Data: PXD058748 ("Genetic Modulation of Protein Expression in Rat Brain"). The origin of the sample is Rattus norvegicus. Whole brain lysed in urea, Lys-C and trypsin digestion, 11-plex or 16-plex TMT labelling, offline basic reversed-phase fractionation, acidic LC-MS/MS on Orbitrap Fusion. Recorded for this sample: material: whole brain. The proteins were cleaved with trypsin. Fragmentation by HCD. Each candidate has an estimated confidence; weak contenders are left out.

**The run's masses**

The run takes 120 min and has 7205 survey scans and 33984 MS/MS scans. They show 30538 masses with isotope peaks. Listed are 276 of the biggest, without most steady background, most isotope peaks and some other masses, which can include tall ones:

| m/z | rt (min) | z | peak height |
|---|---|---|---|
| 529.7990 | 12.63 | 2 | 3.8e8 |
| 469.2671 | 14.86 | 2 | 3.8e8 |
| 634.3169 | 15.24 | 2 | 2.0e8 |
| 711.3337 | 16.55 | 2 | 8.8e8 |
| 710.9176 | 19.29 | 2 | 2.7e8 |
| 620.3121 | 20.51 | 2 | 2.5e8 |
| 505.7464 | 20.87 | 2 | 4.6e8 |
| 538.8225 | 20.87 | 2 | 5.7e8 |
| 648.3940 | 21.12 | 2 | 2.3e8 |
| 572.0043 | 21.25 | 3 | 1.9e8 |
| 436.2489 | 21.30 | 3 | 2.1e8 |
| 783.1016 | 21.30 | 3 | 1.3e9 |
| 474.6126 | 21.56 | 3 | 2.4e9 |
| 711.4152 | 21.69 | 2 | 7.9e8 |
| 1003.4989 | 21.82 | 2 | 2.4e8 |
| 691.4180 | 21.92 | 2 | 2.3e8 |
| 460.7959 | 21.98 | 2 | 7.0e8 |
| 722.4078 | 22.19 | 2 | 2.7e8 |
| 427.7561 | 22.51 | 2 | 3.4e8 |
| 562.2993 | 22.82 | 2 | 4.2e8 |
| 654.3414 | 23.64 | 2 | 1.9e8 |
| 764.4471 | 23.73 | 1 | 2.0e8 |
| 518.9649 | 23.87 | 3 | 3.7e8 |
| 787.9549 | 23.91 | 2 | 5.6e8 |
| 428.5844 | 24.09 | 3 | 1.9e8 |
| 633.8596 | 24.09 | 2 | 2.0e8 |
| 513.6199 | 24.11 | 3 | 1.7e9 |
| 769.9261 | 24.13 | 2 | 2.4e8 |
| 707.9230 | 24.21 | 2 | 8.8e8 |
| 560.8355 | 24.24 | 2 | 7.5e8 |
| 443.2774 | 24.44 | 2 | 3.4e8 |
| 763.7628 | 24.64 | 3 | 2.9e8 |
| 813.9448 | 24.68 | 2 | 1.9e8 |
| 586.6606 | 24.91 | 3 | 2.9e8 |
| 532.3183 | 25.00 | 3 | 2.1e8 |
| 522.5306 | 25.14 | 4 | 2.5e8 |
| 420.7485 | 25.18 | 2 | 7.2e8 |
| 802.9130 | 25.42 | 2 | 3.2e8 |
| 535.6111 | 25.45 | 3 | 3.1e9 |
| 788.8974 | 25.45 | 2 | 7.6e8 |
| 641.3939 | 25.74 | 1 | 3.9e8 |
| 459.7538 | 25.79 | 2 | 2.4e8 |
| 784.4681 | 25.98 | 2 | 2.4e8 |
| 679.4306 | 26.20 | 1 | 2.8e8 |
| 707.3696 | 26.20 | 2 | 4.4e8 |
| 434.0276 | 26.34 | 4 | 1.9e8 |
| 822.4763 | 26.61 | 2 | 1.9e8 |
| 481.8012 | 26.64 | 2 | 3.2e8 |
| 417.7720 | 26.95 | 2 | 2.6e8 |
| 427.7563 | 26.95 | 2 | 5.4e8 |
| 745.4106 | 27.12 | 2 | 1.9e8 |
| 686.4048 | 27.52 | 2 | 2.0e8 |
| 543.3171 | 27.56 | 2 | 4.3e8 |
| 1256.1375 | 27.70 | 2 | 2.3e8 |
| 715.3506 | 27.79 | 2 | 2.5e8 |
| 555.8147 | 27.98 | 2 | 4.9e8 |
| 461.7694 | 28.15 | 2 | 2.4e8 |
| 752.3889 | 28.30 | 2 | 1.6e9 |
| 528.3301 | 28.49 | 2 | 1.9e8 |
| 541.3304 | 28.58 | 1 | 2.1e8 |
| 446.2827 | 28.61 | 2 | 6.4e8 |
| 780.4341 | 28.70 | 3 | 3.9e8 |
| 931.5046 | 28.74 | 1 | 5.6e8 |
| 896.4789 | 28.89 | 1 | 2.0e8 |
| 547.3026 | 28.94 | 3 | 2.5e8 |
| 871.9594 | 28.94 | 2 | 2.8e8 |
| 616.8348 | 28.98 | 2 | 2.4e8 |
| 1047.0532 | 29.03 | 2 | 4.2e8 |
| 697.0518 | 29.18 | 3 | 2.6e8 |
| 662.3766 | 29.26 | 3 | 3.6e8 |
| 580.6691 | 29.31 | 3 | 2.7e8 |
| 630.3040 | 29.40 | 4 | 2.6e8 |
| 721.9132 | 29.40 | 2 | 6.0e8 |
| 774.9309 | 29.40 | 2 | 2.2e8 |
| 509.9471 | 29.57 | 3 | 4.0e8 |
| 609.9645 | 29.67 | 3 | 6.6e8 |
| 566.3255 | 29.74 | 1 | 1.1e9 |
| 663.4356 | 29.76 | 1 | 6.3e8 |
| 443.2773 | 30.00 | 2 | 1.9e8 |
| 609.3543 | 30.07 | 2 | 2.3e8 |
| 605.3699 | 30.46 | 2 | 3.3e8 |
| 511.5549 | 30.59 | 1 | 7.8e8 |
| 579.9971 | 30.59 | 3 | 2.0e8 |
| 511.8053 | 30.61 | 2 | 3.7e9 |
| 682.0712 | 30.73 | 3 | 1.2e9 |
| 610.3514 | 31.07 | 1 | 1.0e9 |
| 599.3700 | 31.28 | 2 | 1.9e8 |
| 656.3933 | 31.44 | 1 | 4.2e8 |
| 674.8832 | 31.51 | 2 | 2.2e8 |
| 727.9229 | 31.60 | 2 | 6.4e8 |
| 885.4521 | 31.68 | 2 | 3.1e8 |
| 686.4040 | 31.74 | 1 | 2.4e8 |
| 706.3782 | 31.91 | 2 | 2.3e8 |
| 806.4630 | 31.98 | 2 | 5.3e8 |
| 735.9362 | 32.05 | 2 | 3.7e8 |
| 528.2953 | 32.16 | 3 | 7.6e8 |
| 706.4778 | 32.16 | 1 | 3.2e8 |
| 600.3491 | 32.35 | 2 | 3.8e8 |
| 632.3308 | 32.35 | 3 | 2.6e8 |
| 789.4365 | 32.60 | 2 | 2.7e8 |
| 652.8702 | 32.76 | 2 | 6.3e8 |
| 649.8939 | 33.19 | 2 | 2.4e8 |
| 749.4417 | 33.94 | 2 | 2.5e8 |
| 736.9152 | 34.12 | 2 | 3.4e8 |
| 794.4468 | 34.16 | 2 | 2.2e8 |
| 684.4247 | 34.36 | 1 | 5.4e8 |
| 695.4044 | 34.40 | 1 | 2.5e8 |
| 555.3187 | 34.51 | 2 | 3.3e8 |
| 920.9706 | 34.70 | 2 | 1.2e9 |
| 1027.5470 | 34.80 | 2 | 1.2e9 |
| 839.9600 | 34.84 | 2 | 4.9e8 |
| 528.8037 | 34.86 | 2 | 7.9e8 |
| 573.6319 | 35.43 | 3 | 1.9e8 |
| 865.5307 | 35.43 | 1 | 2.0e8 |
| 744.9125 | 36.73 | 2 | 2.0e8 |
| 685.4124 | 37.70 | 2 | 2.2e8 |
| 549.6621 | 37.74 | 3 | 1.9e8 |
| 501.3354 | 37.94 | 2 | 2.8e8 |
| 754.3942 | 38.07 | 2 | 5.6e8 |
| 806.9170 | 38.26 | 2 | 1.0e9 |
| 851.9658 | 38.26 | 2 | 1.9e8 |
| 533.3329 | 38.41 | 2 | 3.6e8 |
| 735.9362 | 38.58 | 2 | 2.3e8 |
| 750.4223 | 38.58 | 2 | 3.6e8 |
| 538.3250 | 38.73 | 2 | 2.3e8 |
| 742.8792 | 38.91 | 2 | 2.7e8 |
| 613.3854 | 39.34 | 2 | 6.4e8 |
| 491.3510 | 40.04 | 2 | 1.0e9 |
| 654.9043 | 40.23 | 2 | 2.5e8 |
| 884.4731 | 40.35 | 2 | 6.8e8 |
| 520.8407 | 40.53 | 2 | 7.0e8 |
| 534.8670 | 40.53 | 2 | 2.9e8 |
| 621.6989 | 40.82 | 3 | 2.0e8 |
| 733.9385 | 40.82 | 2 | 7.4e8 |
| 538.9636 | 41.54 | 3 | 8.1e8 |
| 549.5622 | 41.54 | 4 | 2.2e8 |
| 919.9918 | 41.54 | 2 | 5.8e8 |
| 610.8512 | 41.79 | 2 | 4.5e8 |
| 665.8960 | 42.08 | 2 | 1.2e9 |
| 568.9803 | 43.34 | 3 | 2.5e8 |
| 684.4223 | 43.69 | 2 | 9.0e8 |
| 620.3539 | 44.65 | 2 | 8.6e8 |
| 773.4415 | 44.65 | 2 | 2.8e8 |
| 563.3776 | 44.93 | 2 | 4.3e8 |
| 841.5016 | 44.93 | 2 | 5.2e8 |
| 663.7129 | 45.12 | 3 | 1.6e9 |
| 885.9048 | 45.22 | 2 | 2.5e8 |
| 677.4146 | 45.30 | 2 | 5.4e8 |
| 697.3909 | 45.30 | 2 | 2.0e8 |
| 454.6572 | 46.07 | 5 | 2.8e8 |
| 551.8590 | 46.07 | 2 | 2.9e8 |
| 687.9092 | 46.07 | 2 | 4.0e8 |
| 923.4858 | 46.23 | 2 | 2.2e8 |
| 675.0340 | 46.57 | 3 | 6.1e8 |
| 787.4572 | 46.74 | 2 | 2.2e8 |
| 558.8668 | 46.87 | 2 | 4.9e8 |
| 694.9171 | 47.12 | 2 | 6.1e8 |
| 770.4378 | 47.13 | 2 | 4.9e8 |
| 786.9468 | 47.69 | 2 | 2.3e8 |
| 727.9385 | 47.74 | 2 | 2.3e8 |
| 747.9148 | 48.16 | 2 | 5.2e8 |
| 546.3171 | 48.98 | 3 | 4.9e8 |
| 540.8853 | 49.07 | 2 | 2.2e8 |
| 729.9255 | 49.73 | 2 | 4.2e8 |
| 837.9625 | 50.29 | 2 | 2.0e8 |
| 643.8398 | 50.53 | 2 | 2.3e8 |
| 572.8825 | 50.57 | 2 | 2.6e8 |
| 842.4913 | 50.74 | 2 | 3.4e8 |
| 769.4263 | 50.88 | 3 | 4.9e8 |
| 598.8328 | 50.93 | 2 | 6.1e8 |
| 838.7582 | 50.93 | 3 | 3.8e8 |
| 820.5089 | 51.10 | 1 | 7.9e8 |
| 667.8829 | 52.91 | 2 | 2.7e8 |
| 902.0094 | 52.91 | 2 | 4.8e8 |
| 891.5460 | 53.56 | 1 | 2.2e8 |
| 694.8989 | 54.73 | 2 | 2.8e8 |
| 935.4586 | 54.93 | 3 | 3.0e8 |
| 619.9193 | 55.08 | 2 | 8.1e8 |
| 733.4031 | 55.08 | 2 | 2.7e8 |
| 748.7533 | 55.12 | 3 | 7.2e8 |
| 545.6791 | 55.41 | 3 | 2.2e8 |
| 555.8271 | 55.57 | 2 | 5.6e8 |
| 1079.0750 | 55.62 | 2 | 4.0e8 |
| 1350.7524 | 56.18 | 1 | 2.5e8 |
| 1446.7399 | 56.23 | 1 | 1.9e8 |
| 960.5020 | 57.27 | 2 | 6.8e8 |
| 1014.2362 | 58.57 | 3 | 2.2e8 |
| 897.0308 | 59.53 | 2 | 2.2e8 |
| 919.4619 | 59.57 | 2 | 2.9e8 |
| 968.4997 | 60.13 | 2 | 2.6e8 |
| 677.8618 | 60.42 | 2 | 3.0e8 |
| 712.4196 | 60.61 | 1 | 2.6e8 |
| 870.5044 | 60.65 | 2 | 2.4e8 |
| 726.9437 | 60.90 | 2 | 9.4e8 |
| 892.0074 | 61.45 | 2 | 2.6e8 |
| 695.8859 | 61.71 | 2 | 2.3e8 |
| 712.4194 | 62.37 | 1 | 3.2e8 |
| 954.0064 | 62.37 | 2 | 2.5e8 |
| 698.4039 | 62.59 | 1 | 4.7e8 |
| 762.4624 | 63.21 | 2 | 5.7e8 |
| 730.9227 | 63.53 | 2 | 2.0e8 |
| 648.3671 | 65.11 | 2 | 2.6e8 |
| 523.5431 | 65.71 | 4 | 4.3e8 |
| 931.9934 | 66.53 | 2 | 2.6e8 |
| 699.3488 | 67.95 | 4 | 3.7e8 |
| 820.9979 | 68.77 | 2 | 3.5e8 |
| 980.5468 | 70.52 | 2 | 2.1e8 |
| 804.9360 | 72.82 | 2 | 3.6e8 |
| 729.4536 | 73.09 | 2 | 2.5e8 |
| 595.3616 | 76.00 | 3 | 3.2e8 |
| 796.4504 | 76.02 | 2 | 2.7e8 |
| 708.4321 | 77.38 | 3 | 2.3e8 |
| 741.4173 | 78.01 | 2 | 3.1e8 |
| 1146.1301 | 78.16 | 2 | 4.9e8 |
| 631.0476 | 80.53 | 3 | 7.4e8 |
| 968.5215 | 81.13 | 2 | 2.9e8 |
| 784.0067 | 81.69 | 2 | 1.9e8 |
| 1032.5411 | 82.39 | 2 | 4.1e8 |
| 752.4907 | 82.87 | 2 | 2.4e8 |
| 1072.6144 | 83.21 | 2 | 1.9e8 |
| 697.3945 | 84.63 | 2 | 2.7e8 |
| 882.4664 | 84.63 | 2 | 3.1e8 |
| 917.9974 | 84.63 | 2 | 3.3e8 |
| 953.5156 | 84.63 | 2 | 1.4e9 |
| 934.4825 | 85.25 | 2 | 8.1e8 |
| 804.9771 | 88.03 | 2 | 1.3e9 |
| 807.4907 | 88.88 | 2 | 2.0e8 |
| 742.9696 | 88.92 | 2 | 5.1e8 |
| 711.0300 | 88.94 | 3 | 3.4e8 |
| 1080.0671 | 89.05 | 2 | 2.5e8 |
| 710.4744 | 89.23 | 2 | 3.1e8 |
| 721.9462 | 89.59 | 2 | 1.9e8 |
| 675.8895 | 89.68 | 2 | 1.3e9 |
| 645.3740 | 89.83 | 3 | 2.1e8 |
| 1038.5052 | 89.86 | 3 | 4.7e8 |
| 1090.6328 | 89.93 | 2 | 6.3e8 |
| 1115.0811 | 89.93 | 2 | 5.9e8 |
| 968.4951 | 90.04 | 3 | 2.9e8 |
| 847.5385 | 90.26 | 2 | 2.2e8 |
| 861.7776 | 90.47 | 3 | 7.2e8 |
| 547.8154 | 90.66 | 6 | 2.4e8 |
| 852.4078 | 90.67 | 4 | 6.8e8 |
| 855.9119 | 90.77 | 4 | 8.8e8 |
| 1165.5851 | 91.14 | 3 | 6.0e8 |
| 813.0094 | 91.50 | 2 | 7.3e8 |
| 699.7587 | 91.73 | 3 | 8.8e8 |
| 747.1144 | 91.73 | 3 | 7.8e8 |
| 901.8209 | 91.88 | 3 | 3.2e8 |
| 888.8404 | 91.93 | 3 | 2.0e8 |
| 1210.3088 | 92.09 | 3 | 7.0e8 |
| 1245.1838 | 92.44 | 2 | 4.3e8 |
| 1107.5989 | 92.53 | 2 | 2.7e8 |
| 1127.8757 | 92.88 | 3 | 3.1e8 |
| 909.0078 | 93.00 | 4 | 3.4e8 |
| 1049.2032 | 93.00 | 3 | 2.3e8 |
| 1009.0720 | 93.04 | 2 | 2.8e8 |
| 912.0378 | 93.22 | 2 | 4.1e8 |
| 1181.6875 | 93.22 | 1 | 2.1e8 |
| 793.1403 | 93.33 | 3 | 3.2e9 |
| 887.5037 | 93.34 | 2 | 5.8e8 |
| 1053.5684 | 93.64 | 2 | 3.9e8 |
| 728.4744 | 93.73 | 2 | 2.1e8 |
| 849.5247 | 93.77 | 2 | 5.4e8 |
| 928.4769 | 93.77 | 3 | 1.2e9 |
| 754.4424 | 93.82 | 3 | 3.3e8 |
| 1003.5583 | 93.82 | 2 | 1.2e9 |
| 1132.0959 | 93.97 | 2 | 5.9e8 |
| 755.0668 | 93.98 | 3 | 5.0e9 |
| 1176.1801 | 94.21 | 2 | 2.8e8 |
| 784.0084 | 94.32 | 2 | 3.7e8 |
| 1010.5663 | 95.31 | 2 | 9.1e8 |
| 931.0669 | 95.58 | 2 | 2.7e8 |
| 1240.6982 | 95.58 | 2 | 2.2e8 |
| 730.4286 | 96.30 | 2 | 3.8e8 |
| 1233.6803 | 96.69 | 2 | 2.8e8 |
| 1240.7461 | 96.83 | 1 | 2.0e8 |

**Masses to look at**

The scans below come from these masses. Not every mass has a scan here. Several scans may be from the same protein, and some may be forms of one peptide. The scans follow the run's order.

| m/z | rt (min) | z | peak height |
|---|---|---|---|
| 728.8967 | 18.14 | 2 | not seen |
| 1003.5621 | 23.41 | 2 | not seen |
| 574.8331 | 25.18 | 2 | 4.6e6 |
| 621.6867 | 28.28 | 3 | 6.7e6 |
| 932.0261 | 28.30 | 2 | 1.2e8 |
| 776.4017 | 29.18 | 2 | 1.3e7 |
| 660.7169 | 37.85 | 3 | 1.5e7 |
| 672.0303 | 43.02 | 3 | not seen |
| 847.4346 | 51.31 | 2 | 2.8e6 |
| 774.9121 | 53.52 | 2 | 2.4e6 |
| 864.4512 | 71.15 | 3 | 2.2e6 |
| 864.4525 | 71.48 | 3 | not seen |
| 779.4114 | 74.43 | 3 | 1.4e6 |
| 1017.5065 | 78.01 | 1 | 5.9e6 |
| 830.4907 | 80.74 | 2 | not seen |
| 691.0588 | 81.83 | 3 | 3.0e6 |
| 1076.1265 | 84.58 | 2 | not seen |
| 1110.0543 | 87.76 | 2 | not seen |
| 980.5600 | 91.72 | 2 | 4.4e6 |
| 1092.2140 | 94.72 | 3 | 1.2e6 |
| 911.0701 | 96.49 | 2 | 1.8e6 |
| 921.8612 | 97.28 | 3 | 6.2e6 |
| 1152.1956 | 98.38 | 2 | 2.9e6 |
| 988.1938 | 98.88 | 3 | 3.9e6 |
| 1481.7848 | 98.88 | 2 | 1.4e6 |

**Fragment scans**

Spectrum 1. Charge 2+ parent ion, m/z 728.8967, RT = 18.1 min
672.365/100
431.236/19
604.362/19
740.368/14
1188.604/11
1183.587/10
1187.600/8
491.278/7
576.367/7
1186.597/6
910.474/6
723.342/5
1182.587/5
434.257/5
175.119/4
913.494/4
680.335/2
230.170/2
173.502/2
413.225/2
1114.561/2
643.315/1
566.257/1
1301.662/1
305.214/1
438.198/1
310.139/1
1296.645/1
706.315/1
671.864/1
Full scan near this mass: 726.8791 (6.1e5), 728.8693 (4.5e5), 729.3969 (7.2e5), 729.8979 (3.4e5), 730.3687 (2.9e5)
Candidate sequences:
- [+304.2071]-AEAEAAAVHGAR, 0.60
Protein: RNA binding motif protein 26 (Rbm26, D3ZRC3), if the peptide is right
Interpreted peaks: 175.119 = y1, 305.214 = whole tag

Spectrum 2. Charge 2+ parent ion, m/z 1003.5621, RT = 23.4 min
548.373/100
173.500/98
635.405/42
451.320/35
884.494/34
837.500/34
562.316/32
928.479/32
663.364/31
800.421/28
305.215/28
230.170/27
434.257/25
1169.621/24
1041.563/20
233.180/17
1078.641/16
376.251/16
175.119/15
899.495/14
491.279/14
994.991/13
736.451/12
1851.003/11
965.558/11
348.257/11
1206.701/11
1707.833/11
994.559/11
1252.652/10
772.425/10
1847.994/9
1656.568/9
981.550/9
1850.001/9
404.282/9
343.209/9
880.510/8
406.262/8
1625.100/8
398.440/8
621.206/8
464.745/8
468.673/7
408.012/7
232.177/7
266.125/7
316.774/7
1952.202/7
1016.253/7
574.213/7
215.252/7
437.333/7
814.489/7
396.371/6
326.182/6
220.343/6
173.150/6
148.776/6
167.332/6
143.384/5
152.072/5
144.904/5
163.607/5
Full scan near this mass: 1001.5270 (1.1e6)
Candidate sequences:
- [+304.2071]-EGATHQLQTTSPK[+304.2071], 0.99
Protein: RNA binding motif protein 26 (Rbm26, D3ZRC3)
Interpreted peaks: 266.125 = int. HQ, 305.215 = whole tag, 406.262 = a1, 434.257 = b1, 451.320 = y1, 464.745 = b6++, 491.279 = b2, 548.373 = y2, 562.316 = b3, 635.405 = y3, 663.364 = b4, 736.451 = y4, 772.425 = a5, 800.421 = b5, 837.500 = y5, 928.479 = b6, 965.558 = y6, 994.559 = precursor-H2O++, 1041.563 = b7, 1078.641 = y7, 1169.621 = b8, 1206.701 = y8, 1252.652 = b9-H2O

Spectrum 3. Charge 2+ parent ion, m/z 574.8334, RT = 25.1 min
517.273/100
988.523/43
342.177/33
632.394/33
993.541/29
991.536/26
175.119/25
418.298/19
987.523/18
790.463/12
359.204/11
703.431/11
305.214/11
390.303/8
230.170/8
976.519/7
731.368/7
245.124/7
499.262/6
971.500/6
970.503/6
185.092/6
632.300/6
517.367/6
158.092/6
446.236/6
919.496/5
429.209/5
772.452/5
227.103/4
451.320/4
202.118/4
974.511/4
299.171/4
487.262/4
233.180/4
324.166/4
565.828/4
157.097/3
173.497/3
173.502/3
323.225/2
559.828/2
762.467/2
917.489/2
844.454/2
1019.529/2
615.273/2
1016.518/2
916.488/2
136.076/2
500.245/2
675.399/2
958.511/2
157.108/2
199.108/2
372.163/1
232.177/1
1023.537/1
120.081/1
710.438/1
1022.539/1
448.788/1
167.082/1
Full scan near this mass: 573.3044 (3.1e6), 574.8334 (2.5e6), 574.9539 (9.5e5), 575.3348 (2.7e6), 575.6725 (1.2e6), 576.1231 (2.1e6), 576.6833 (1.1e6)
Candidate sequences:
- [+304.2071]-LVDASPSR, 0.99
Protein: UMP-CMP kinase 2, mitochondrial (Cmpk2, D3ZC63)
Interpreted peaks: 157.097 = int. SP-CO, 157.108 = y1-H2O, 158.092 = y1-NH3, 167.082 = int. SP-H2O, 175.119 = y1, 185.092 = int. SP, 245.124 = y2-NH3, 305.214 = whole tag, 342.177 = y3-NH3, 359.204 = y3, 390.303 = a1, 418.298 = b1, 429.209 = y4-NH3, 446.236 = y4, 499.262 = y5-H2O, 500.245 = y5-NH3, 517.273 = y5, 517.367 = b2, 565.828 = precursor-H2O++, 615.273 = y6-NH3, 632.300 = y6, 632.394 = b3, 703.431 = b4, 731.368 = y7, 762.467 = a5, 772.452 = b5-H2O, 790.463 = b5

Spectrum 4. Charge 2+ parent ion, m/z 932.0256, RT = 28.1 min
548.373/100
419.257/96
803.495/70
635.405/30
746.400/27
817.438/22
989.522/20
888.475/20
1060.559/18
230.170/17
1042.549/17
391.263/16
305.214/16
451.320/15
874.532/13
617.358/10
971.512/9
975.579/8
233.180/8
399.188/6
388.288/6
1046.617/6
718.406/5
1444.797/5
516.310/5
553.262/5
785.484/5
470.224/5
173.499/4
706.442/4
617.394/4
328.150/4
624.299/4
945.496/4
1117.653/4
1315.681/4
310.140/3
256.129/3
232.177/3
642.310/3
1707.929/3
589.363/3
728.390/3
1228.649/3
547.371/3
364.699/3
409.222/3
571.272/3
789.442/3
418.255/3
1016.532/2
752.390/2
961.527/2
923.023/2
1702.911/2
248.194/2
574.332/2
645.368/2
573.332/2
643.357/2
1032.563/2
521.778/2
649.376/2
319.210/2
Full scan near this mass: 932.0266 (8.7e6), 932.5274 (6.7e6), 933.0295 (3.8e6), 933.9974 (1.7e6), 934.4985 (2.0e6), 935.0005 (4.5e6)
Candidate sequences:
- [+304.2071]-NPTEAATAPASPK[+304.2071], 0.99
Protein: Neural cell adhesion molecule 1 (Ncam1, A0A8I6ACD2)
Interpreted peaks: 256.129 = int. PAS, 305.214 = whole tag, 310.140 = int. PTE-H2O, 328.150 = int. PTE, 391.263 = a1, 399.188 = int. PTEA, 419.257 = b1, 451.320 = y1, 470.224 = int. PTEAA, 516.310 = b2, 548.373 = y2, 571.272 = int. PTEAAT, 589.363 = a3, 617.358 = b3, 617.394 = y3-H2O, 635.405 = y3, 706.442 = y4, 718.406 = a4, 728.390 = b4-H2O, 746.400 = b4, 785.484 = y5-H2O, 789.442 = a5, 803.495 = y5, 817.438 = b5, 874.532 = y6, 888.475 = b6, 923.023 = precursor-H2O++, 961.527 = a7, 971.512 = b7-H2O, 975.579 = y7, 989.522 = b7, 1032.563 = a8, 1042.549 = b8-H2O, 1046.617 = y8, 1060.559 = b8, 1117.653 = y9, 1228.649 = b10, 1315.681 = b11, 1444.797 = y12

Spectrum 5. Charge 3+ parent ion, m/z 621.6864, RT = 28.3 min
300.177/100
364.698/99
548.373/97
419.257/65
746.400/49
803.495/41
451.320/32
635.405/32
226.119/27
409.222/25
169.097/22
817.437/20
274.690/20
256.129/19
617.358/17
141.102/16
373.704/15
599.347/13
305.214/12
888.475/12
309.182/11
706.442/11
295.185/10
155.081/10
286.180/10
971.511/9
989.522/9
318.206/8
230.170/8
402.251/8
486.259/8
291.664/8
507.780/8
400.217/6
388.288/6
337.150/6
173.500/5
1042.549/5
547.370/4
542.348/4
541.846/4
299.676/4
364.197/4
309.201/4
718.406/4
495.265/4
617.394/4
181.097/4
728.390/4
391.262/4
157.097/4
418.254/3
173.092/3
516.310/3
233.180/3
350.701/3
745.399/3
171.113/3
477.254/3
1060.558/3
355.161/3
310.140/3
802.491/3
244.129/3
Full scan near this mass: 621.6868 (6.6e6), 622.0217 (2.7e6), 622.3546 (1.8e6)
Same neutral mass as scan 4, in a different charge state and at about the same time. The peaks in common include that scan's b6, b7, b8, y1, y2, y3, y4 and y5.
Candidate sequences:
- [+304.2071]-NPTEAATAPASPK[+304.2071], 0.99
Protein: Neural cell adhesion molecule 1 (Ncam1, A0A8I6ACD2)
Interpreted peaks: 141.102 = int. AP-CO, 155.081 = int. AT-H2O, 169.097 = int. AP, 173.092 = int. AT, 226.119 = int. AAT-H2O, 244.129 = int. AAT, 256.129 = int. PAS, 274.690 = y2++, 305.214 = whole tag, 309.201 = y3-H2O++, 318.206 = y3++, 391.262 = a1, 402.251 = y5++, 419.257 = b1, 451.320 = y1, 516.310 = b2, 548.373 = y2, 599.347 = b3-H2O, 617.358 = b3, 617.394 = y3-H2O, 635.405 = y3, 706.442 = y4, 718.406 = a4, 728.390 = b4-H2O, 746.400 = b4, 803.495 = y5, 817.437 = b5, 888.475 = b6, 971.511 = b7-H2O, 989.522 = b7, 1042.549 = b8-H2O, 1060.558 = b8

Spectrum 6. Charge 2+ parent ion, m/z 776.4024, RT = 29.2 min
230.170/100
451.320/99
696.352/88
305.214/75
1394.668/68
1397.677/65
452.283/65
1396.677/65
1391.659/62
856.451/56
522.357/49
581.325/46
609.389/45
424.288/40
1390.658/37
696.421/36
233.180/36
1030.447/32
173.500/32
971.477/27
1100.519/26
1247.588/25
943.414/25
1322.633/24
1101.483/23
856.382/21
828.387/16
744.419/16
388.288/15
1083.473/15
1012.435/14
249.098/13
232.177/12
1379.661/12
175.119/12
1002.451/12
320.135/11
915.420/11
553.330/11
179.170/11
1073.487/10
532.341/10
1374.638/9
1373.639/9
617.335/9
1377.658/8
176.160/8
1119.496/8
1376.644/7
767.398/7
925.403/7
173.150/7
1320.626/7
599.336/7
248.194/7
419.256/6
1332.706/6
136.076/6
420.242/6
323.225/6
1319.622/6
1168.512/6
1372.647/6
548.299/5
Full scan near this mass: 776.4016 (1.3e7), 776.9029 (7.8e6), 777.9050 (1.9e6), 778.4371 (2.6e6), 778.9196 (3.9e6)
Candidate sequences:
- [+304.2071]-FEDC[+57.0215]SSAK[+304.2071], 0.99
Protein: RNA helicase (Dhx15, D3ZD97)
Interpreted peaks: 305.214 = whole tag, 424.288 = a1, 451.320 = y1, 452.283 = b1, 522.357 = y2, 553.330 = a2, 581.325 = b2, 609.389 = y3, 696.352 = b3, 696.421 = y4, 767.398 = precursor-H2O++, 828.387 = a4, 856.382 = b4, 856.451 = y5, 915.420 = a5, 925.403 = b5-H2O, 943.414 = b5, 971.477 = y6, 1002.451 = a6, 1012.435 = b6-H2O, 1030.447 = b6, 1073.487 = a7, 1083.473 = b7-H2O, 1100.519 = y7, 1101.483 = b7

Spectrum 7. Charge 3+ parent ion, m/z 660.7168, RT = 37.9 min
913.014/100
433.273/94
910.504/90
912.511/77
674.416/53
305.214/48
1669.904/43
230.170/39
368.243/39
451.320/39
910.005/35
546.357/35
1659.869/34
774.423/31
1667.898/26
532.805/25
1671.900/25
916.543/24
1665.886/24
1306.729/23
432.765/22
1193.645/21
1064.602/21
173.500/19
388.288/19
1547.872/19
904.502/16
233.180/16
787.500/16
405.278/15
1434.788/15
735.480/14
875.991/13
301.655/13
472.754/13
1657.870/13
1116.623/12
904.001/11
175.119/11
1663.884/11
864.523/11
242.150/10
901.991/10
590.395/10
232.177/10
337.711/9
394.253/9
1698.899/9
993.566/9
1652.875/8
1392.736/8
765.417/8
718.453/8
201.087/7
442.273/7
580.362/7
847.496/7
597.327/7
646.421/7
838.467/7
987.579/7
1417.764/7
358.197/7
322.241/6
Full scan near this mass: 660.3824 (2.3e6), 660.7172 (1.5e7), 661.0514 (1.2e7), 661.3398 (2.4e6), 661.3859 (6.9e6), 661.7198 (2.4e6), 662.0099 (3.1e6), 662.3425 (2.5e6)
Candidate sequences:
- [+304.2071]-QLQLEAEEQRK[+304.2071], 0.99
Protein: Leucine rich repeat containing 47 (Lrrc47, F1LT49)
Interpreted peaks: 201.087 = int. EA, 242.150 = int. LQ, 305.214 = whole tag, 368.243 = y3++, 405.278 = a1, 432.765 = y4++, 433.273 = b1, 451.320 = y1, 532.805 = y6++, 546.357 = b2, 590.395 = y2-NH3, 597.327 = y7++, 646.421 = a3, 674.416 = b3, 718.453 = y3-NH3, 735.480 = y3, 765.417 = b10++, 787.500 = b4, 847.496 = y4-NH3, 864.523 = y4, 916.543 = b5, 987.579 = b6, 993.566 = y5, 1064.602 = y6, 1116.623 = b7, 1193.645 = y7, 1306.729 = y8, 1417.764 = y9-NH3, 1434.788 = y9, 1547.872 = y10

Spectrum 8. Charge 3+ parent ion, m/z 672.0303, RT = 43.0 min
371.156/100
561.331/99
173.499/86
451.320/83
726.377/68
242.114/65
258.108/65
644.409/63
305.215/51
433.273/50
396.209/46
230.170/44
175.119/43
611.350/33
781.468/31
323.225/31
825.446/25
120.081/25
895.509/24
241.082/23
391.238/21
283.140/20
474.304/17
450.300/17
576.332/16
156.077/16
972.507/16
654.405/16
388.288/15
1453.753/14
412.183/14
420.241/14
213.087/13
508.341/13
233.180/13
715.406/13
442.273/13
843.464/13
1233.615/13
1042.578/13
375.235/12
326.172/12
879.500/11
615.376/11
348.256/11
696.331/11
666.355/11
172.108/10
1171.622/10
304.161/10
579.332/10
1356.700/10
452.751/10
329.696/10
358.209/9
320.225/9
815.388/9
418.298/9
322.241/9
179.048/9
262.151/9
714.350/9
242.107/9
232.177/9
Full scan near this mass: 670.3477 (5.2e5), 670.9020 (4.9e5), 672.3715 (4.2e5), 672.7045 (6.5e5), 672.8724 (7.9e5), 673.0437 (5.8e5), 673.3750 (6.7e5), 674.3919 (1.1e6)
Candidate sequences:
- [+304.2071]-QQPGQEFNHGLVLSR, 0.99
Protein: Neuralized-like protein 4 (Neurl4, D4A198)
Interpreted peaks: 120.081 = imm(F), 175.119 = y1, 262.151 = y2, 283.140 = int. QPG, 305.215 = whole tag, 358.209 = y3-NH3, 375.235 = y3, 391.238 = y7++, 412.183 = int. PGQE, 433.273 = b1, 474.304 = y4, 561.331 = b2, 644.409 = y6, 666.355 = precursor-NH3+++, 714.350 = b10++, 715.406 = b4, 781.468 = y7, 825.446 = b5-H2O, 843.464 = b5, 895.509 = y8, 972.507 = b6, 1042.578 = y9, 1171.622 = y10, 1233.615 = b8, 1356.700 = y12, 1453.753 = y13

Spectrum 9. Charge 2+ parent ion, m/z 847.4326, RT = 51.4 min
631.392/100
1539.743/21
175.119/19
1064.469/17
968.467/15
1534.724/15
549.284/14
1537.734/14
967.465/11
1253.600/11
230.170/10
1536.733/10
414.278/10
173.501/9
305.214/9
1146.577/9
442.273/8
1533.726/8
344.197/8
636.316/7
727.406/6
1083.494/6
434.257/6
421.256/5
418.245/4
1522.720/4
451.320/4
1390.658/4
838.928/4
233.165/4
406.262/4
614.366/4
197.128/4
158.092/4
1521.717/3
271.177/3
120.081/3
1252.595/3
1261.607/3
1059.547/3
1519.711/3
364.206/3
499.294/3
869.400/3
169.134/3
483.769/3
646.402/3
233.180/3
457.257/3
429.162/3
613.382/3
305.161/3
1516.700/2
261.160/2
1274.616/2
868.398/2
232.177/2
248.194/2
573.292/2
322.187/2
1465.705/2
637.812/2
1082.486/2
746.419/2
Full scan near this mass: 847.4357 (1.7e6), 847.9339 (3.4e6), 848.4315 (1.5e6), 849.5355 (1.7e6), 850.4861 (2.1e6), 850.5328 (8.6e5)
Candidate sequences:
- [+304.2071]-HGLDVSAC[+57.0215]EVFR, 0.99
Protein: Coronin (Coro2b, F1LMV9)
Interpreted peaks: 120.081 = imm(F), 158.092 = y1-NH3, 175.119 = y1, 305.161 = y2-NH3, 305.214 = whole tag, 322.187 = y2, 414.278 = a1, 421.256 = y3, 442.273 = b1, 457.257 = b6++, 483.769 = b7-H2O++, 499.294 = b2, 727.406 = b4, 838.928 = precursor-NH3++, 868.398 = y7, 967.465 = y8, 1082.486 = y9, 1252.595 = y11
Further peaks fit a co-eluting peptide: [+304.2071]-EDSPSEDPVFLR/2 at m/z 847.93, with 549.284 = b2, 631.392 = y5, 636.316 = b3, 746.419 = y6, 1059.547 = y9, 1064.469 = b7, 1146.577 = y10, 1261.607 = y11

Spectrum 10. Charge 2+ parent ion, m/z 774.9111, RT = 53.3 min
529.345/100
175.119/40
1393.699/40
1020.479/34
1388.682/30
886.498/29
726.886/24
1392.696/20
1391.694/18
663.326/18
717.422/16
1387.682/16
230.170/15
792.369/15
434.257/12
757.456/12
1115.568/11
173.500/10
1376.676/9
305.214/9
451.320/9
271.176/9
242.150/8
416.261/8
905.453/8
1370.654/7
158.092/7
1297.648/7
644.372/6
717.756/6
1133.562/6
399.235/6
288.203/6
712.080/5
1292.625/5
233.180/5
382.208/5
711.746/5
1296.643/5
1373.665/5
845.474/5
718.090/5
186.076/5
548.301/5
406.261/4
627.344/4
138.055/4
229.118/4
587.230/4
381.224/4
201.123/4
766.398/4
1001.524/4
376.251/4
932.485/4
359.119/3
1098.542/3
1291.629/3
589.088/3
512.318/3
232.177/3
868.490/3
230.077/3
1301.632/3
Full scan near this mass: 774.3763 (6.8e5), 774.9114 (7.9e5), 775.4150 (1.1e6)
Candidate sequences:
- [+304.2071]-ENDELDIQLR, 0.99
Protein: Diaphanous-related formin 2 (Diaph2, A0A8I5ZUN2)
Interpreted peaks: 158.092 = y1-NH3, 175.119 = y1, 201.123 = int. LD-CO, 229.118 = int. LD, 230.077 = int. ND, 242.150 = int. IQ, 271.176 = y2-NH3, 288.203 = y2, 305.214 = whole tag, 359.119 = int. NDE, 399.235 = y3-NH3, 406.261 = a1, 416.261 = y3, 434.257 = b1, 512.318 = y4-NH3, 529.345 = y4, 548.301 = b2, 627.344 = y5-NH3, 644.372 = y5, 663.326 = b3, 757.456 = y6, 766.398 = precursor-NH3++, 792.369 = b4, 868.490 = y7-H2O, 886.498 = y7, 905.453 = b5, 1001.524 = y8, 1020.479 = b6, 1098.542 = y9-NH3, 1115.568 = y9, 1133.562 = b7

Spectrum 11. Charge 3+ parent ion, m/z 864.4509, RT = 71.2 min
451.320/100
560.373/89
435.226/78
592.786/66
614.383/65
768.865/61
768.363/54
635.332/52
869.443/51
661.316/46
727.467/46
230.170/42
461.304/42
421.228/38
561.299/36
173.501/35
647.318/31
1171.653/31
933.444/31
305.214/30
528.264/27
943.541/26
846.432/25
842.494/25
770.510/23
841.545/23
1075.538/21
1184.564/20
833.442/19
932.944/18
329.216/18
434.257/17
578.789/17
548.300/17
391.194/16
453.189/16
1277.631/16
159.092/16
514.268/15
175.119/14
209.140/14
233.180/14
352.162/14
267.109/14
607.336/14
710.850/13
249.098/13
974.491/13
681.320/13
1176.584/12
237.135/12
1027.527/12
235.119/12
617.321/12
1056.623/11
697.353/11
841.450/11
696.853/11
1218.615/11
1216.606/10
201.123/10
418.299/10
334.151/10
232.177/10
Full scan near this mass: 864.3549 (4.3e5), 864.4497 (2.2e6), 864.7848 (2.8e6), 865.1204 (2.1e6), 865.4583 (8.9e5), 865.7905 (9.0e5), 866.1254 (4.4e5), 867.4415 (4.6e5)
Candidate sequences:
- [+304.2071]-ENSPHWEHVDLTDIYK[+304.2071], 0.99
Protein: Glutamate receptor ionotropic, NMDA 2B (Grin2b, Q00960)
Interpreted peaks: 159.092 = imm(W), 209.140 = int. HV-CO, 235.119 = int. PH, 237.135 = int. HV, 249.098 = int. EH-H2O, 267.109 = int. EH, 305.214 = whole tag, 352.162 = int. HVD, 434.257 = b1, 435.226 = b5++, 451.320 = y1, 453.189 = int. HWE, 528.264 = b6++, 548.300 = b2, 592.786 = b7++, 607.336 = a3, 614.383 = y2, 617.321 = b3-H2O, 635.332 = b3, 661.316 = b8++, 710.850 = b9++, 727.467 = y3, 768.363 = b10++, 768.865 = b10++ iso1, 841.450 = a5, 842.494 = y4, 869.443 = b5, 932.944 = b13++, 933.444 = b13++ iso1, 943.541 = y5, 1056.623 = y6, 1171.653 = y7, 1184.564 = b7

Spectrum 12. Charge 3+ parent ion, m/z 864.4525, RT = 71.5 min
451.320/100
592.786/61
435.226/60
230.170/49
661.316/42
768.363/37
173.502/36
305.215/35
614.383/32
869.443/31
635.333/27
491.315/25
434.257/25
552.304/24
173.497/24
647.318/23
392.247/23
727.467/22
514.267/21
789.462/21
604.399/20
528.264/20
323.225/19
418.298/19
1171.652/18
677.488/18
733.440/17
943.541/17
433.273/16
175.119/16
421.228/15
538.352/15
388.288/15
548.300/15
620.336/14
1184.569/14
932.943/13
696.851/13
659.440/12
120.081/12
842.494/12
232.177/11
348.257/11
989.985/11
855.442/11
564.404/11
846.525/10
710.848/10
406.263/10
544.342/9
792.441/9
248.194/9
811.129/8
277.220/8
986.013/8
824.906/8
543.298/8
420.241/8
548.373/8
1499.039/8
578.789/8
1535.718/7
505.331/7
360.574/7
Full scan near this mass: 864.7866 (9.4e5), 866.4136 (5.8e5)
Same precursor as scan 11 and at about the same time. The peaks in common include scan 11's b10++, b13++, y1, y2, y3, y4, y5 and y7.
Candidate sequences:
- [+304.2071]-ENSPHWEHVDLTDIYK[+304.2071], 0.99
Protein: Glutamate receptor ionotropic, NMDA 2B (Grin2b, Q00960)
Interpreted peaks: 305.215 = whole tag, 406.263 = a1, 434.257 = b1, 435.226 = b5++, 451.320 = y1, 528.264 = b6++, 548.300 = b2, 592.786 = b7++, 614.383 = y2, 635.333 = b3, 661.316 = b8++, 710.848 = b9++, 727.467 = y3, 768.363 = b10++, 824.906 = b11++, 842.494 = y4, 869.443 = b5, 932.943 = b13++, 943.541 = y5, 1171.652 = y7, 1184.569 = b7, 1535.718 = b10

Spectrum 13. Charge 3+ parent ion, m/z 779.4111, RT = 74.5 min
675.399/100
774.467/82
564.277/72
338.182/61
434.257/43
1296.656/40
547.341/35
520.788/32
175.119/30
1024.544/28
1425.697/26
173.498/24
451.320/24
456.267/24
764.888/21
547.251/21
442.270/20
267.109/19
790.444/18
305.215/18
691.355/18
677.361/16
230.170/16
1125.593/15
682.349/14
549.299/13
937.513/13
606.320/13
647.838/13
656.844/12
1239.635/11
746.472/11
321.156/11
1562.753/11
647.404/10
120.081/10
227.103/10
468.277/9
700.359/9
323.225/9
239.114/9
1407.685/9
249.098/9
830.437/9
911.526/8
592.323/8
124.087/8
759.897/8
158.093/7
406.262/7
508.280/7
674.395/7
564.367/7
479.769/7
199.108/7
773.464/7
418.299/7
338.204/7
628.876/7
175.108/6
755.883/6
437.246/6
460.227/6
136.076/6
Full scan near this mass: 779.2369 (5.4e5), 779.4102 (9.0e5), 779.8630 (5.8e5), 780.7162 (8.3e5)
Candidate sequences:
- [+304.2071]-ELQVHEGNTSFLIPEYR, 0.99
Protein: Bardet-Biedl syndrome 7 protein homolog (Bbs7, Q66H90)
Interpreted peaks: 120.081 = imm(F), 136.076 = imm(Y), 158.093 = y1-NH3, 175.119 = y1, 199.108 = int. PE-CO, 227.103 = int. PE, 239.114 = int. HE-CO, 249.098 = int. HE-H2O, 267.109 = int. HE, 305.215 = whole tag, 321.156 = y2-NH3, 338.182 = y2, 406.262 = a1, 434.257 = b1, 456.267 = b5++, 520.788 = b6++, 547.251 = y4-NH3, 547.341 = b2, 549.299 = b7++, 564.277 = y4, 606.320 = b8++, 647.404 = a3, 647.838 = b9-H2O++, 656.844 = b9++, 675.399 = b3, 677.361 = y5, 691.355 = b10-H2O++, 700.359 = b10++, 746.472 = a4, 764.888 = b11-H2O++, 774.467 = b4, 790.444 = y6, 830.437 = b12++, 911.526 = b5, 937.513 = y7, 1024.544 = y8, 1125.593 = y9, 1239.635 = y10, 1296.656 = y11, 1407.685 = y12-H2O, 1425.697 = y12, 1562.753 = y13

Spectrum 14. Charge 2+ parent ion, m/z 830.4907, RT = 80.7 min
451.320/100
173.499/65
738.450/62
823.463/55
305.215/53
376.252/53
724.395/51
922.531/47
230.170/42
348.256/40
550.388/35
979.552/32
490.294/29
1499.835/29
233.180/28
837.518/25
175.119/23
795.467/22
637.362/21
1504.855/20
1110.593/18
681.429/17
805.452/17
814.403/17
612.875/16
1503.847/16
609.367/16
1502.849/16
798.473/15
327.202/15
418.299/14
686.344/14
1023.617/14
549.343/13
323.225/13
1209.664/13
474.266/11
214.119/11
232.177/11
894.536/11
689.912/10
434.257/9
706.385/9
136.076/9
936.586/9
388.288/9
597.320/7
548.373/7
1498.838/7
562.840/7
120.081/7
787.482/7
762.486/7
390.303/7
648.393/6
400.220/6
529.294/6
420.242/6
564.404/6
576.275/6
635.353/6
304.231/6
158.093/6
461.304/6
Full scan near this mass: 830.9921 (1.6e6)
Candidate sequences:
- [+304.2071]-ANFSVVGMVK[+304.2071], 0.99
Protein: Wolframin ER transmembrane glycoprotein (Wfs1, E9PT53)
Interpreted peaks: 120.081 = imm(F), 305.215 = whole tag, 348.256 = a1, 376.252 = b1, 451.320 = y1, 490.294 = b2, 550.388 = y2, 609.367 = a3, 637.362 = b3, 681.429 = y3, 706.385 = b4-H2O, 724.395 = b4, 738.450 = y4, 795.467 = a5, 805.452 = b5-H2O, 823.463 = b5, 837.518 = y5, 894.536 = a6, 922.531 = b6, 936.586 = y6, 979.552 = b7, 1023.617 = y7, 1110.593 = b8, 1209.664 = b9

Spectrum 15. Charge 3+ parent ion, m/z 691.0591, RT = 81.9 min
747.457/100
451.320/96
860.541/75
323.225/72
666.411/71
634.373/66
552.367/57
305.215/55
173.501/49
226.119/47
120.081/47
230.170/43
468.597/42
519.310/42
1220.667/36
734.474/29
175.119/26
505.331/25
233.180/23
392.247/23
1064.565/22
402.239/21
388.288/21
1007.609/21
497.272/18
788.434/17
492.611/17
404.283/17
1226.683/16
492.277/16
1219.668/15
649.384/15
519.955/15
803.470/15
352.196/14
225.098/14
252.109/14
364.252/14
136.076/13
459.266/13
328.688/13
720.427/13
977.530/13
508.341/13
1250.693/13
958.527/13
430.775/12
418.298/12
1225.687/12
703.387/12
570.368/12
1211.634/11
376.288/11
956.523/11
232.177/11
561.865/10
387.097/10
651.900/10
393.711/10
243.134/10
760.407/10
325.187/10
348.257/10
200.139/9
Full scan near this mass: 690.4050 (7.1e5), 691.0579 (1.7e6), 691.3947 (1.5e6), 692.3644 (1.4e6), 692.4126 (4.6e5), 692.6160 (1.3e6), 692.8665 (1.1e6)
Candidate sequences:
- [+304.2071]-SLELLFSSSHNTK[+304.2071], 0.99
Protein: Ras-specific guanine nucleotide-releasing factor 1 (Rasgrf1, P28818)
Interpreted peaks: 120.081 = imm(F), 225.098 = int. SH, 243.134 = int. LE, 252.109 = int. HN, 305.215 = whole tag, 364.252 = a1, 392.247 = b1, 402.239 = y4++, 451.320 = y1, 505.331 = b2, 552.367 = y2, 634.373 = b3, 649.384 = y3-NH3, 666.411 = y3, 703.387 = b10++, 747.457 = b4, 760.407 = b11++, 803.470 = y4, 860.541 = b5, 977.530 = y6, 1007.609 = b6, 1064.565 = y7, 1211.634 = y8, 1250.693 = b9-H2O

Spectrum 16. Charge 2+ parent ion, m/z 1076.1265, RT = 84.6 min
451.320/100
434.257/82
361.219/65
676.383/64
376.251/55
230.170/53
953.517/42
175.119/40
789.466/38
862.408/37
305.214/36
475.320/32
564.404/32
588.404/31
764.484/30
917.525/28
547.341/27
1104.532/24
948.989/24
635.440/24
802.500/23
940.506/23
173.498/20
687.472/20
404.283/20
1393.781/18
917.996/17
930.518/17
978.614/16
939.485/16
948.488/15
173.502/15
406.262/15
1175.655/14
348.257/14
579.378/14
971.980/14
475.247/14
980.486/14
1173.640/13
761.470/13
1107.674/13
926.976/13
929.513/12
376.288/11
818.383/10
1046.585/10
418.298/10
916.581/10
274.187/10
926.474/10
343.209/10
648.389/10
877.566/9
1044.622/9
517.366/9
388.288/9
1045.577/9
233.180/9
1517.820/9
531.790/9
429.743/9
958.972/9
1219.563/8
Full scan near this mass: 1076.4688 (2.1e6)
Candidate sequences:
- [+304.2071]-EIELQQQTIEALK[+304.2071], 0.99
Protein: KN motif and ankyrin repeat domains 1 (Kank1, A0A8I6GML0)
Interpreted peaks: 305.214 = whole tag, 406.262 = a1, 434.257 = b1, 451.320 = y1, 547.341 = b2, 564.404 = y2, 635.440 = y3, 648.389 = a3, 676.383 = b3, 761.470 = a4, 764.484 = y4, 789.466 = b4, 877.566 = y5, 917.525 = b5, 978.614 = y6, 1045.577 = b6, 1046.585 = b6 iso1, 1173.640 = b7

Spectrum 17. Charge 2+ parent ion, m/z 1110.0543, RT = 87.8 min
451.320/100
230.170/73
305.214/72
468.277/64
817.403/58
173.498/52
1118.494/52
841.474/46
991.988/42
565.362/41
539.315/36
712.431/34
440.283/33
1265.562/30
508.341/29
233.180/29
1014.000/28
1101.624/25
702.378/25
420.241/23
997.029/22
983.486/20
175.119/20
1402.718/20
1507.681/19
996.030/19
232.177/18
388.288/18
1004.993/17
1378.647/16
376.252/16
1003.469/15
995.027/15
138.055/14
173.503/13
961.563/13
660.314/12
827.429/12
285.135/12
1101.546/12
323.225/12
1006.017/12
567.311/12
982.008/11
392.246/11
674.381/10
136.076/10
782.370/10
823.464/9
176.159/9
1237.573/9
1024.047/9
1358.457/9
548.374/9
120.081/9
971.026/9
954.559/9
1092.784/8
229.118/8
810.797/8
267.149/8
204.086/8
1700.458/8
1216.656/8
Candidate sequences:
- [+304.2071]-YAYDGEDFIEFNK[+304.2071], 0.90
Protein: Zinc-alpha-2-glycoprotein (Azgp1, Q63678)
Interpreted peaks: 120.081 = imm(F), 136.076 = imm(Y), 305.214 = whole tag, 440.283 = a1, 451.320 = y1, 468.277 = b1, 539.315 = b2, 565.362 = y2, 674.381 = a3, 702.378 = b3, 712.431 = y3, 817.403 = b4, 823.464 = y4-H2O, 841.474 = y4, 954.559 = y5, 1003.469 = b6, 1101.546 = precursor-NH3++, 1101.624 = y6, 1118.494 = b7, 1216.656 = y7, 1237.573 = a8, 1265.562 = b8, 1378.647 = b9, 1402.718 = y9, 1507.681 = b10

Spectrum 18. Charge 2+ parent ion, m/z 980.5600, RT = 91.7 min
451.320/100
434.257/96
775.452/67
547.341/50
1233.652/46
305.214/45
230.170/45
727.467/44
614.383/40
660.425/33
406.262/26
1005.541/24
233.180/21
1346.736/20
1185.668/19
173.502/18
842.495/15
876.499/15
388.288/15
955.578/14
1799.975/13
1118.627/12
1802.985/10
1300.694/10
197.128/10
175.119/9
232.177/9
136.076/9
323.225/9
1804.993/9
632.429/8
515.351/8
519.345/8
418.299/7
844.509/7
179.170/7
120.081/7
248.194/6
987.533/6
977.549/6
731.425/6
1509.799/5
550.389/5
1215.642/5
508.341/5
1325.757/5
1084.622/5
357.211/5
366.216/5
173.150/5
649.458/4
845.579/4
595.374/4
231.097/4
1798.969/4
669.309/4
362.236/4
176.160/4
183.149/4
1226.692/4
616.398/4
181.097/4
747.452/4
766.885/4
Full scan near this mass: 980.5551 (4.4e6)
Candidate sequences:
- [+304.2071]-ELLDTELDLYK[+304.2071], 0.99
Protein: RNA binding motif protein 26 (Rbm26, D3ZRC3)
Interpreted peaks: 136.076 = imm(Y), 231.097 = int. TE, 305.214 = whole tag, 406.262 = a1, 434.257 = b1, 451.320 = y1, 519.345 = a2, 547.341 = b2, 614.383 = y2, 632.429 = a3, 660.425 = b3, 727.467 = y3, 747.452 = a4, 775.452 = b4, 842.495 = y4, 876.499 = b5, 955.578 = y5, 977.549 = a6, 987.533 = b6-H2O, 1005.541 = b6, 1084.622 = y6, 1118.627 = b7, 1185.668 = y7, 1215.642 = b8-H2O, 1233.652 = b8, 1300.694 = y8, 1346.736 = b9, 1509.799 = b10

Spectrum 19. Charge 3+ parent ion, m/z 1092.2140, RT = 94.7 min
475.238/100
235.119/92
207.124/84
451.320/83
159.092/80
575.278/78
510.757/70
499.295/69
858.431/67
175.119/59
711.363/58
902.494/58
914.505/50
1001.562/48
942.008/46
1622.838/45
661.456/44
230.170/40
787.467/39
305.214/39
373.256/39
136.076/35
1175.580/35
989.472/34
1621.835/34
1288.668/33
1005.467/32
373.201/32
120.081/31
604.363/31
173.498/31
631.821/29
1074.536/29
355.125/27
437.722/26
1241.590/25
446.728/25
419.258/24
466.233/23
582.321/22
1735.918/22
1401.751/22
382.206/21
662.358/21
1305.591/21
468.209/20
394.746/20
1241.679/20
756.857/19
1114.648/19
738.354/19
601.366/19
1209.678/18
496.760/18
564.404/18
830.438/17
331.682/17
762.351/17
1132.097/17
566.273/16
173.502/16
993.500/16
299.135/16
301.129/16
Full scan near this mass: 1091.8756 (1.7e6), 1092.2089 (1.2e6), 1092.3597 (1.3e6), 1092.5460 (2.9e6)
Candidate sequences:
- [+304.2071]-NYEFM[+15.9949]WNPHLGYILTC[+57.0215]PSNLGTGLR as its M+1 isotope, 0.90
Protein: Creatine kinase B-type (Ckb, P07335)
Interpreted peaks: 120.081 = imm(F), 136.076 = imm(Y), 159.092 = imm(W), 175.119 = y1, 299.135 = int. PSN, 305.214 = whole tag, 419.258 = b1, 582.321 = b2, 711.363 = b3, 830.438 = a4, 858.431 = b4, 914.505 = y9, 1005.467 = b5, 1074.536 = y10, 1175.580 = y11, 1241.590 = b7-CH4SO, 1288.668 = y12, 1305.591 = b7, 1401.751 = y13, 1621.835 = y15, 1622.838 = y15 iso1

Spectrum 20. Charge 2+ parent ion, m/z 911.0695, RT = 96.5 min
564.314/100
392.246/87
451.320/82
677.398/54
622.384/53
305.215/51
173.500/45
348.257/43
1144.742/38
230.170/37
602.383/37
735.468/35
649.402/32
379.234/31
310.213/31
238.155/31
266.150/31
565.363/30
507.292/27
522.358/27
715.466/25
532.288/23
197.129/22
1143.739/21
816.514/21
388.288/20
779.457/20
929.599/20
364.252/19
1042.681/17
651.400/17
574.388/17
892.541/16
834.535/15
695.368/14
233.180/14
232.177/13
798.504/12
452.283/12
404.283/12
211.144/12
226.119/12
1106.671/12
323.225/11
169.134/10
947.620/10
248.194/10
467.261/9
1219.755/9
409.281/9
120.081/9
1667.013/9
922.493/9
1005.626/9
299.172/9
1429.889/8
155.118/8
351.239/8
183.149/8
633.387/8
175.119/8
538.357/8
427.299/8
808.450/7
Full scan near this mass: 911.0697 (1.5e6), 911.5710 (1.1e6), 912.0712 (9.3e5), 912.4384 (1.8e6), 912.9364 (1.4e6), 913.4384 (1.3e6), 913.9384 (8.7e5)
Candidate sequences:
- [+304.2071]-SPILTLIQEAK[+304.2071], 0.99
Protein: PDZ domain-containing protein 2 (Pdzd2, Q9QZR8)
Interpreted peaks: 305.215 = whole tag, 364.252 = a1, 392.246 = b1, 451.320 = y1, 522.358 = y2, 538.357 = int. PILTL, 574.388 = a3, 602.383 = b3, 633.387 = y3-H2O, 651.400 = y3, 715.466 = b4, 779.457 = y4, 798.504 = b5-H2O, 816.514 = b5, 892.541 = y5, 929.599 = b6, 1005.626 = y6, 1042.681 = b7, 1106.671 = y7, 1219.755 = y8, 1429.889 = y10

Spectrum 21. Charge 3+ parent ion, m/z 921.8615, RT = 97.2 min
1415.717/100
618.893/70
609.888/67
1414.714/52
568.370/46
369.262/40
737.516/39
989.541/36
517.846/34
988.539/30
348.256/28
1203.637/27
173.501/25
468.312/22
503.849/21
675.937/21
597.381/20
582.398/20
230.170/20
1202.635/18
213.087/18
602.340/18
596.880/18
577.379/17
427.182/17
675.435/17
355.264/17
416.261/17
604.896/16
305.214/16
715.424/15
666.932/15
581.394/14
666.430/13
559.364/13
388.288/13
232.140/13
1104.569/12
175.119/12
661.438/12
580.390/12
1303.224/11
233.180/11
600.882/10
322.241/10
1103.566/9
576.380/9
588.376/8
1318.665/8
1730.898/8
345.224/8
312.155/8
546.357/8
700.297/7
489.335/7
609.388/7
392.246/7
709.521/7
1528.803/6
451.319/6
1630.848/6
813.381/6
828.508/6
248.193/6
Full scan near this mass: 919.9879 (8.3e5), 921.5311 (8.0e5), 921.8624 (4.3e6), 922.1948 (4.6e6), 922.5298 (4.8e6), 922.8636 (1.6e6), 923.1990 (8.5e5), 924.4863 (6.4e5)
Candidate sequences:
- [+304.2071]-K[+304.2071]PTVTTIPDVDC[+57.0215]LLWAIGR, 0.99
Protein: Glutathione reductase (Gsr, P70619)
Interpreted peaks: 175.119 = y1, 213.087 = int. PD, 232.140 = y2, 305.214 = whole tag, 312.155 = int. PDV, 345.224 = y3, 369.262 = b1++, 416.261 = y4, 427.182 = int. PDVD, 468.312 = b3++, 517.846 = b4++, 559.364 = b5-H2O++, 568.370 = b5++, 602.340 = y5, 609.888 = b6-H2O++, 618.893 = b6++, 666.430 = b7-H2O++, 666.932 = b7-H2O++ iso1, 675.435 = b7++, 675.937 = b7++ iso1, 700.297 = int. PDVDC[+57.0215]L, 709.521 = a1, 715.424 = y6, 737.516 = b1, 828.508 = y7, 988.539 = y8, 989.541 = y8 iso1, 1103.566 = y9, 1104.569 = y9 iso1, 1202.635 = y10, 1203.637 = y10 iso1, 1414.714 = y12

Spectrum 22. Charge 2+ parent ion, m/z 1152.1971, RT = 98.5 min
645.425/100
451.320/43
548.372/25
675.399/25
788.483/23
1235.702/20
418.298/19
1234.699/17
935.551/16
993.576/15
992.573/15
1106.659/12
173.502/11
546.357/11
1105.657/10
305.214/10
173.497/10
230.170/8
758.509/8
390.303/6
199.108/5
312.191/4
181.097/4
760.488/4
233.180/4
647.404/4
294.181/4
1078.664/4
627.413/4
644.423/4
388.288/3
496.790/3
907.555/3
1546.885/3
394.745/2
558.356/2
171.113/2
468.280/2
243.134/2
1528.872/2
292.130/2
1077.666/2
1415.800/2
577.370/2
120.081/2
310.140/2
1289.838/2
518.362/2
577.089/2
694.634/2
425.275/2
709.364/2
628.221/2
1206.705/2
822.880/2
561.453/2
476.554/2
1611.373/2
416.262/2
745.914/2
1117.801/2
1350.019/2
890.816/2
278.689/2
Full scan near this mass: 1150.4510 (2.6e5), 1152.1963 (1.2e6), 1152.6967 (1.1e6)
Candidate sequences:
- [+304.2071]-LQELFGLEPTIIPPK[+304.2071], 0.99
Protein: Bridge-like lipid transfer protein family member 1 (Bltp1, F1LVK0)
Interpreted peaks: 120.081 = imm(F), 171.113 = int. GL, 181.097 = int. PT-H2O, 199.108 = int. PT, 243.134 = int. EL, 294.181 = int. PTI-H2O, 305.214 = whole tag, 312.191 = int. PTI, 390.303 = a1, 418.298 = b1, 425.275 = int. PTII, 451.320 = y1, 518.362 = a2, 546.357 = b2, 548.372 = y2, 627.413 = y3-H2O, 645.425 = y3, 647.404 = a3, 675.399 = b3, 758.509 = y4, 760.488 = a4, 788.483 = b4, 907.555 = a5, 935.551 = b5, 992.573 = b6, 993.576 = b6 iso1, 1077.666 = a7, 1105.657 = b7, 1106.659 = b7 iso1, 1206.705 = a8, 1234.699 = b8, 1235.702 = b8 iso1

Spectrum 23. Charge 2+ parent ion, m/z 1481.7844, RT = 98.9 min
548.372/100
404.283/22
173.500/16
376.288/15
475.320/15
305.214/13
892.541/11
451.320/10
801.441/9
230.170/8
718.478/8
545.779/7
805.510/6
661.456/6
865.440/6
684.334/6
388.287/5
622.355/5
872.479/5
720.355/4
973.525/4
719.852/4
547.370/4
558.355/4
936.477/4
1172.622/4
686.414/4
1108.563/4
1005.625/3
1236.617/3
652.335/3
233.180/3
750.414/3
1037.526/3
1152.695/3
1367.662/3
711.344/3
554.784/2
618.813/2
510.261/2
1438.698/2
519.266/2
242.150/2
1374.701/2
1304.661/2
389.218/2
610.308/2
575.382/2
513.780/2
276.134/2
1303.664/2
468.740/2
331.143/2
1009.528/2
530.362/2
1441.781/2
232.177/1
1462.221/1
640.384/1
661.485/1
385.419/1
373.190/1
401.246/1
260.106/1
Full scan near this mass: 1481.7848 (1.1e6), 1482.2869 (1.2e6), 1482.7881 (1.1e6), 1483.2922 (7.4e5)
Candidate sequences:
- [+304.2071]-VAM[+15.9949]QDATAQMAMLQFISSGLPK[+304.2071], 0.99
Protein: Aconitate hydratase, mitochondrial (Aco2, Q9ER34)
Interpreted peaks: 242.150 = int. LQ, 260.106 = int. QM, 276.134 = int. QF, 305.214 = whole tag, 331.143 = int. AQM, 373.190 = int. MLQ, 376.288 = a1, 389.218 = int. LQF, 404.283 = b1, 451.320 = y1, 475.320 = b2, 530.362 = y2-H2O, 548.372 = y2, 558.355 = b3-CH4SO, 622.355 = b3, 661.456 = y3, 686.414 = b4-CH4SO, 718.478 = y4, 750.414 = b4, 801.441 = b5-CH4SO, 805.510 = y5, 865.440 = b5, 872.479 = b6-CH4SO, 892.541 = y6, 936.477 = b6, 973.525 = b7-CH4SO, 1005.625 = y7, 1009.528 = a7, 1037.526 = b7, 1108.563 = b8, 1152.695 = y8, 1172.622 = b9-CH4SO, 1236.617 = b9, 1303.664 = b10-CH4SO, 1304.661 = b10-CH4SO iso1, 1367.662 = b10, 1374.701 = b11-CH4SO, 1438.698 = b11

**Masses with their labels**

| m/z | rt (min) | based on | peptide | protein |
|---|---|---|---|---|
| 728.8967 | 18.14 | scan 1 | [+304.2071]-AEAEAAAVHGAR (uncertain) | Rbm26, if the peptide is right |
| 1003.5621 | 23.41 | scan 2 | [+304.2071]-EGATHQLQTTSPK[+304.2071] | Rbm26 |
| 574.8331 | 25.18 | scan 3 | [+304.2071]-LVDASPSR | Cmpk2 |
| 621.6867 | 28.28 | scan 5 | [+304.2071]-NPTEAATAPASPK[+304.2071] | Ncam1 |
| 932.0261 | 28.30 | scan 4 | [+304.2071]-NPTEAATAPASPK[+304.2071] | Ncam1 |
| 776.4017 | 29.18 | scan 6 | [+304.2071]-FEDC[+57.0215]SSAK[+304.2071] | Dhx15 |
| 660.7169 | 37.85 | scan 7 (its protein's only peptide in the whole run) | [+304.2071]-QLQLEAEEQRK[+304.2071] | Lrrc47 (rests on one peptide) |
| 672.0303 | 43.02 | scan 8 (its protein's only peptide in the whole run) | [+304.2071]-QQPGQEFNHGLVLSR | Neurl4 (rests on one peptide) |
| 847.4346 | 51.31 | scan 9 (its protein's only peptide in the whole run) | [+304.2071]-HGLDVSAC[+57.0215]EVFR | Coro2b (rests on one peptide) |
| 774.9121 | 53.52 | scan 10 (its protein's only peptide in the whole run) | [+304.2071]-ENDELDIQLR | Diaph2 (rests on one peptide) |
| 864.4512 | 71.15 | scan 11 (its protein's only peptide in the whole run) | [+304.2071]-ENSPHWEHVDLTDIYK[+304.2071] | Grin2b (rests on one peptide) |
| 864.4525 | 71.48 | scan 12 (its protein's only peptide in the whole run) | [+304.2071]-ENSPHWEHVDLTDIYK[+304.2071] | Grin2b (rests on one peptide) |
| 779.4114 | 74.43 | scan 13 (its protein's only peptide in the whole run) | [+304.2071]-ELQVHEGNTSFLIPEYR | Bbs7 (rests on one peptide) |
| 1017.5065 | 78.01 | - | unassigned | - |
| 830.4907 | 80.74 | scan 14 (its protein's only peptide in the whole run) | [+304.2071]-ANFSVVGMVK[+304.2071] | Wfs1 (rests on one peptide) |
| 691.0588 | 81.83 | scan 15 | [+304.2071]-SLELLFSSSHNTK[+304.2071] | Rasgrf1 |
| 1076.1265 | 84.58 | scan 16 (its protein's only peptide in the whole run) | [+304.2071]-EIELQQQTIEALK[+304.2071] | Kank1 (rests on one peptide) |
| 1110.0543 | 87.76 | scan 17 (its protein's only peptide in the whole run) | [+304.2071]-YAYDGEDFIEFNK[+304.2071] | Azgp1 (rests on one peptide) |
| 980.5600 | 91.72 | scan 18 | [+304.2071]-ELLDTELDLYK[+304.2071] | Rbm26 |
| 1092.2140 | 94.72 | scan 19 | [+304.2071]-NYEFM[+15.9949]WNPHLGYILTC[+57.0215]PSNLGTGLR as its M+1 isotope | Ckb |
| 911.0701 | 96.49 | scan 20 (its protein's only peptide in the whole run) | [+304.2071]-SPILTLIQEAK[+304.2071] | Pdzd2 (rests on one peptide) |
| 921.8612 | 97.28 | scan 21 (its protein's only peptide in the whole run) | [+304.2071]-K[+304.2071]PTVTTIPDVDC[+57.0215]LLWAIGR | Gsr (rests on one peptide) |
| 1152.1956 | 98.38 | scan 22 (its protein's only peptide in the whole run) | [+304.2071]-LQELFGLEPTIIPPK[+304.2071] | Bltp1 (rests on one peptide) |
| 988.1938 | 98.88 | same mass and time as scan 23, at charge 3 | [+304.2071]-VAM[+15.9949]QDATAQMAMLQFISSGLPK[+304.2071] | Aco2 |
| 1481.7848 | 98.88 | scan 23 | [+304.2071]-VAM[+15.9949]QDATAQMAMLQFISSGLPK[+304.2071] | Aco2 |

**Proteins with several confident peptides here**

- Scans 2 and 18: 2 peptides of RNA binding motif protein 26 (Rbm26, D3ZRC3). These scans cover residues 616-628 and 823-833 of its 1017 residues. Scan 1 may belong here too.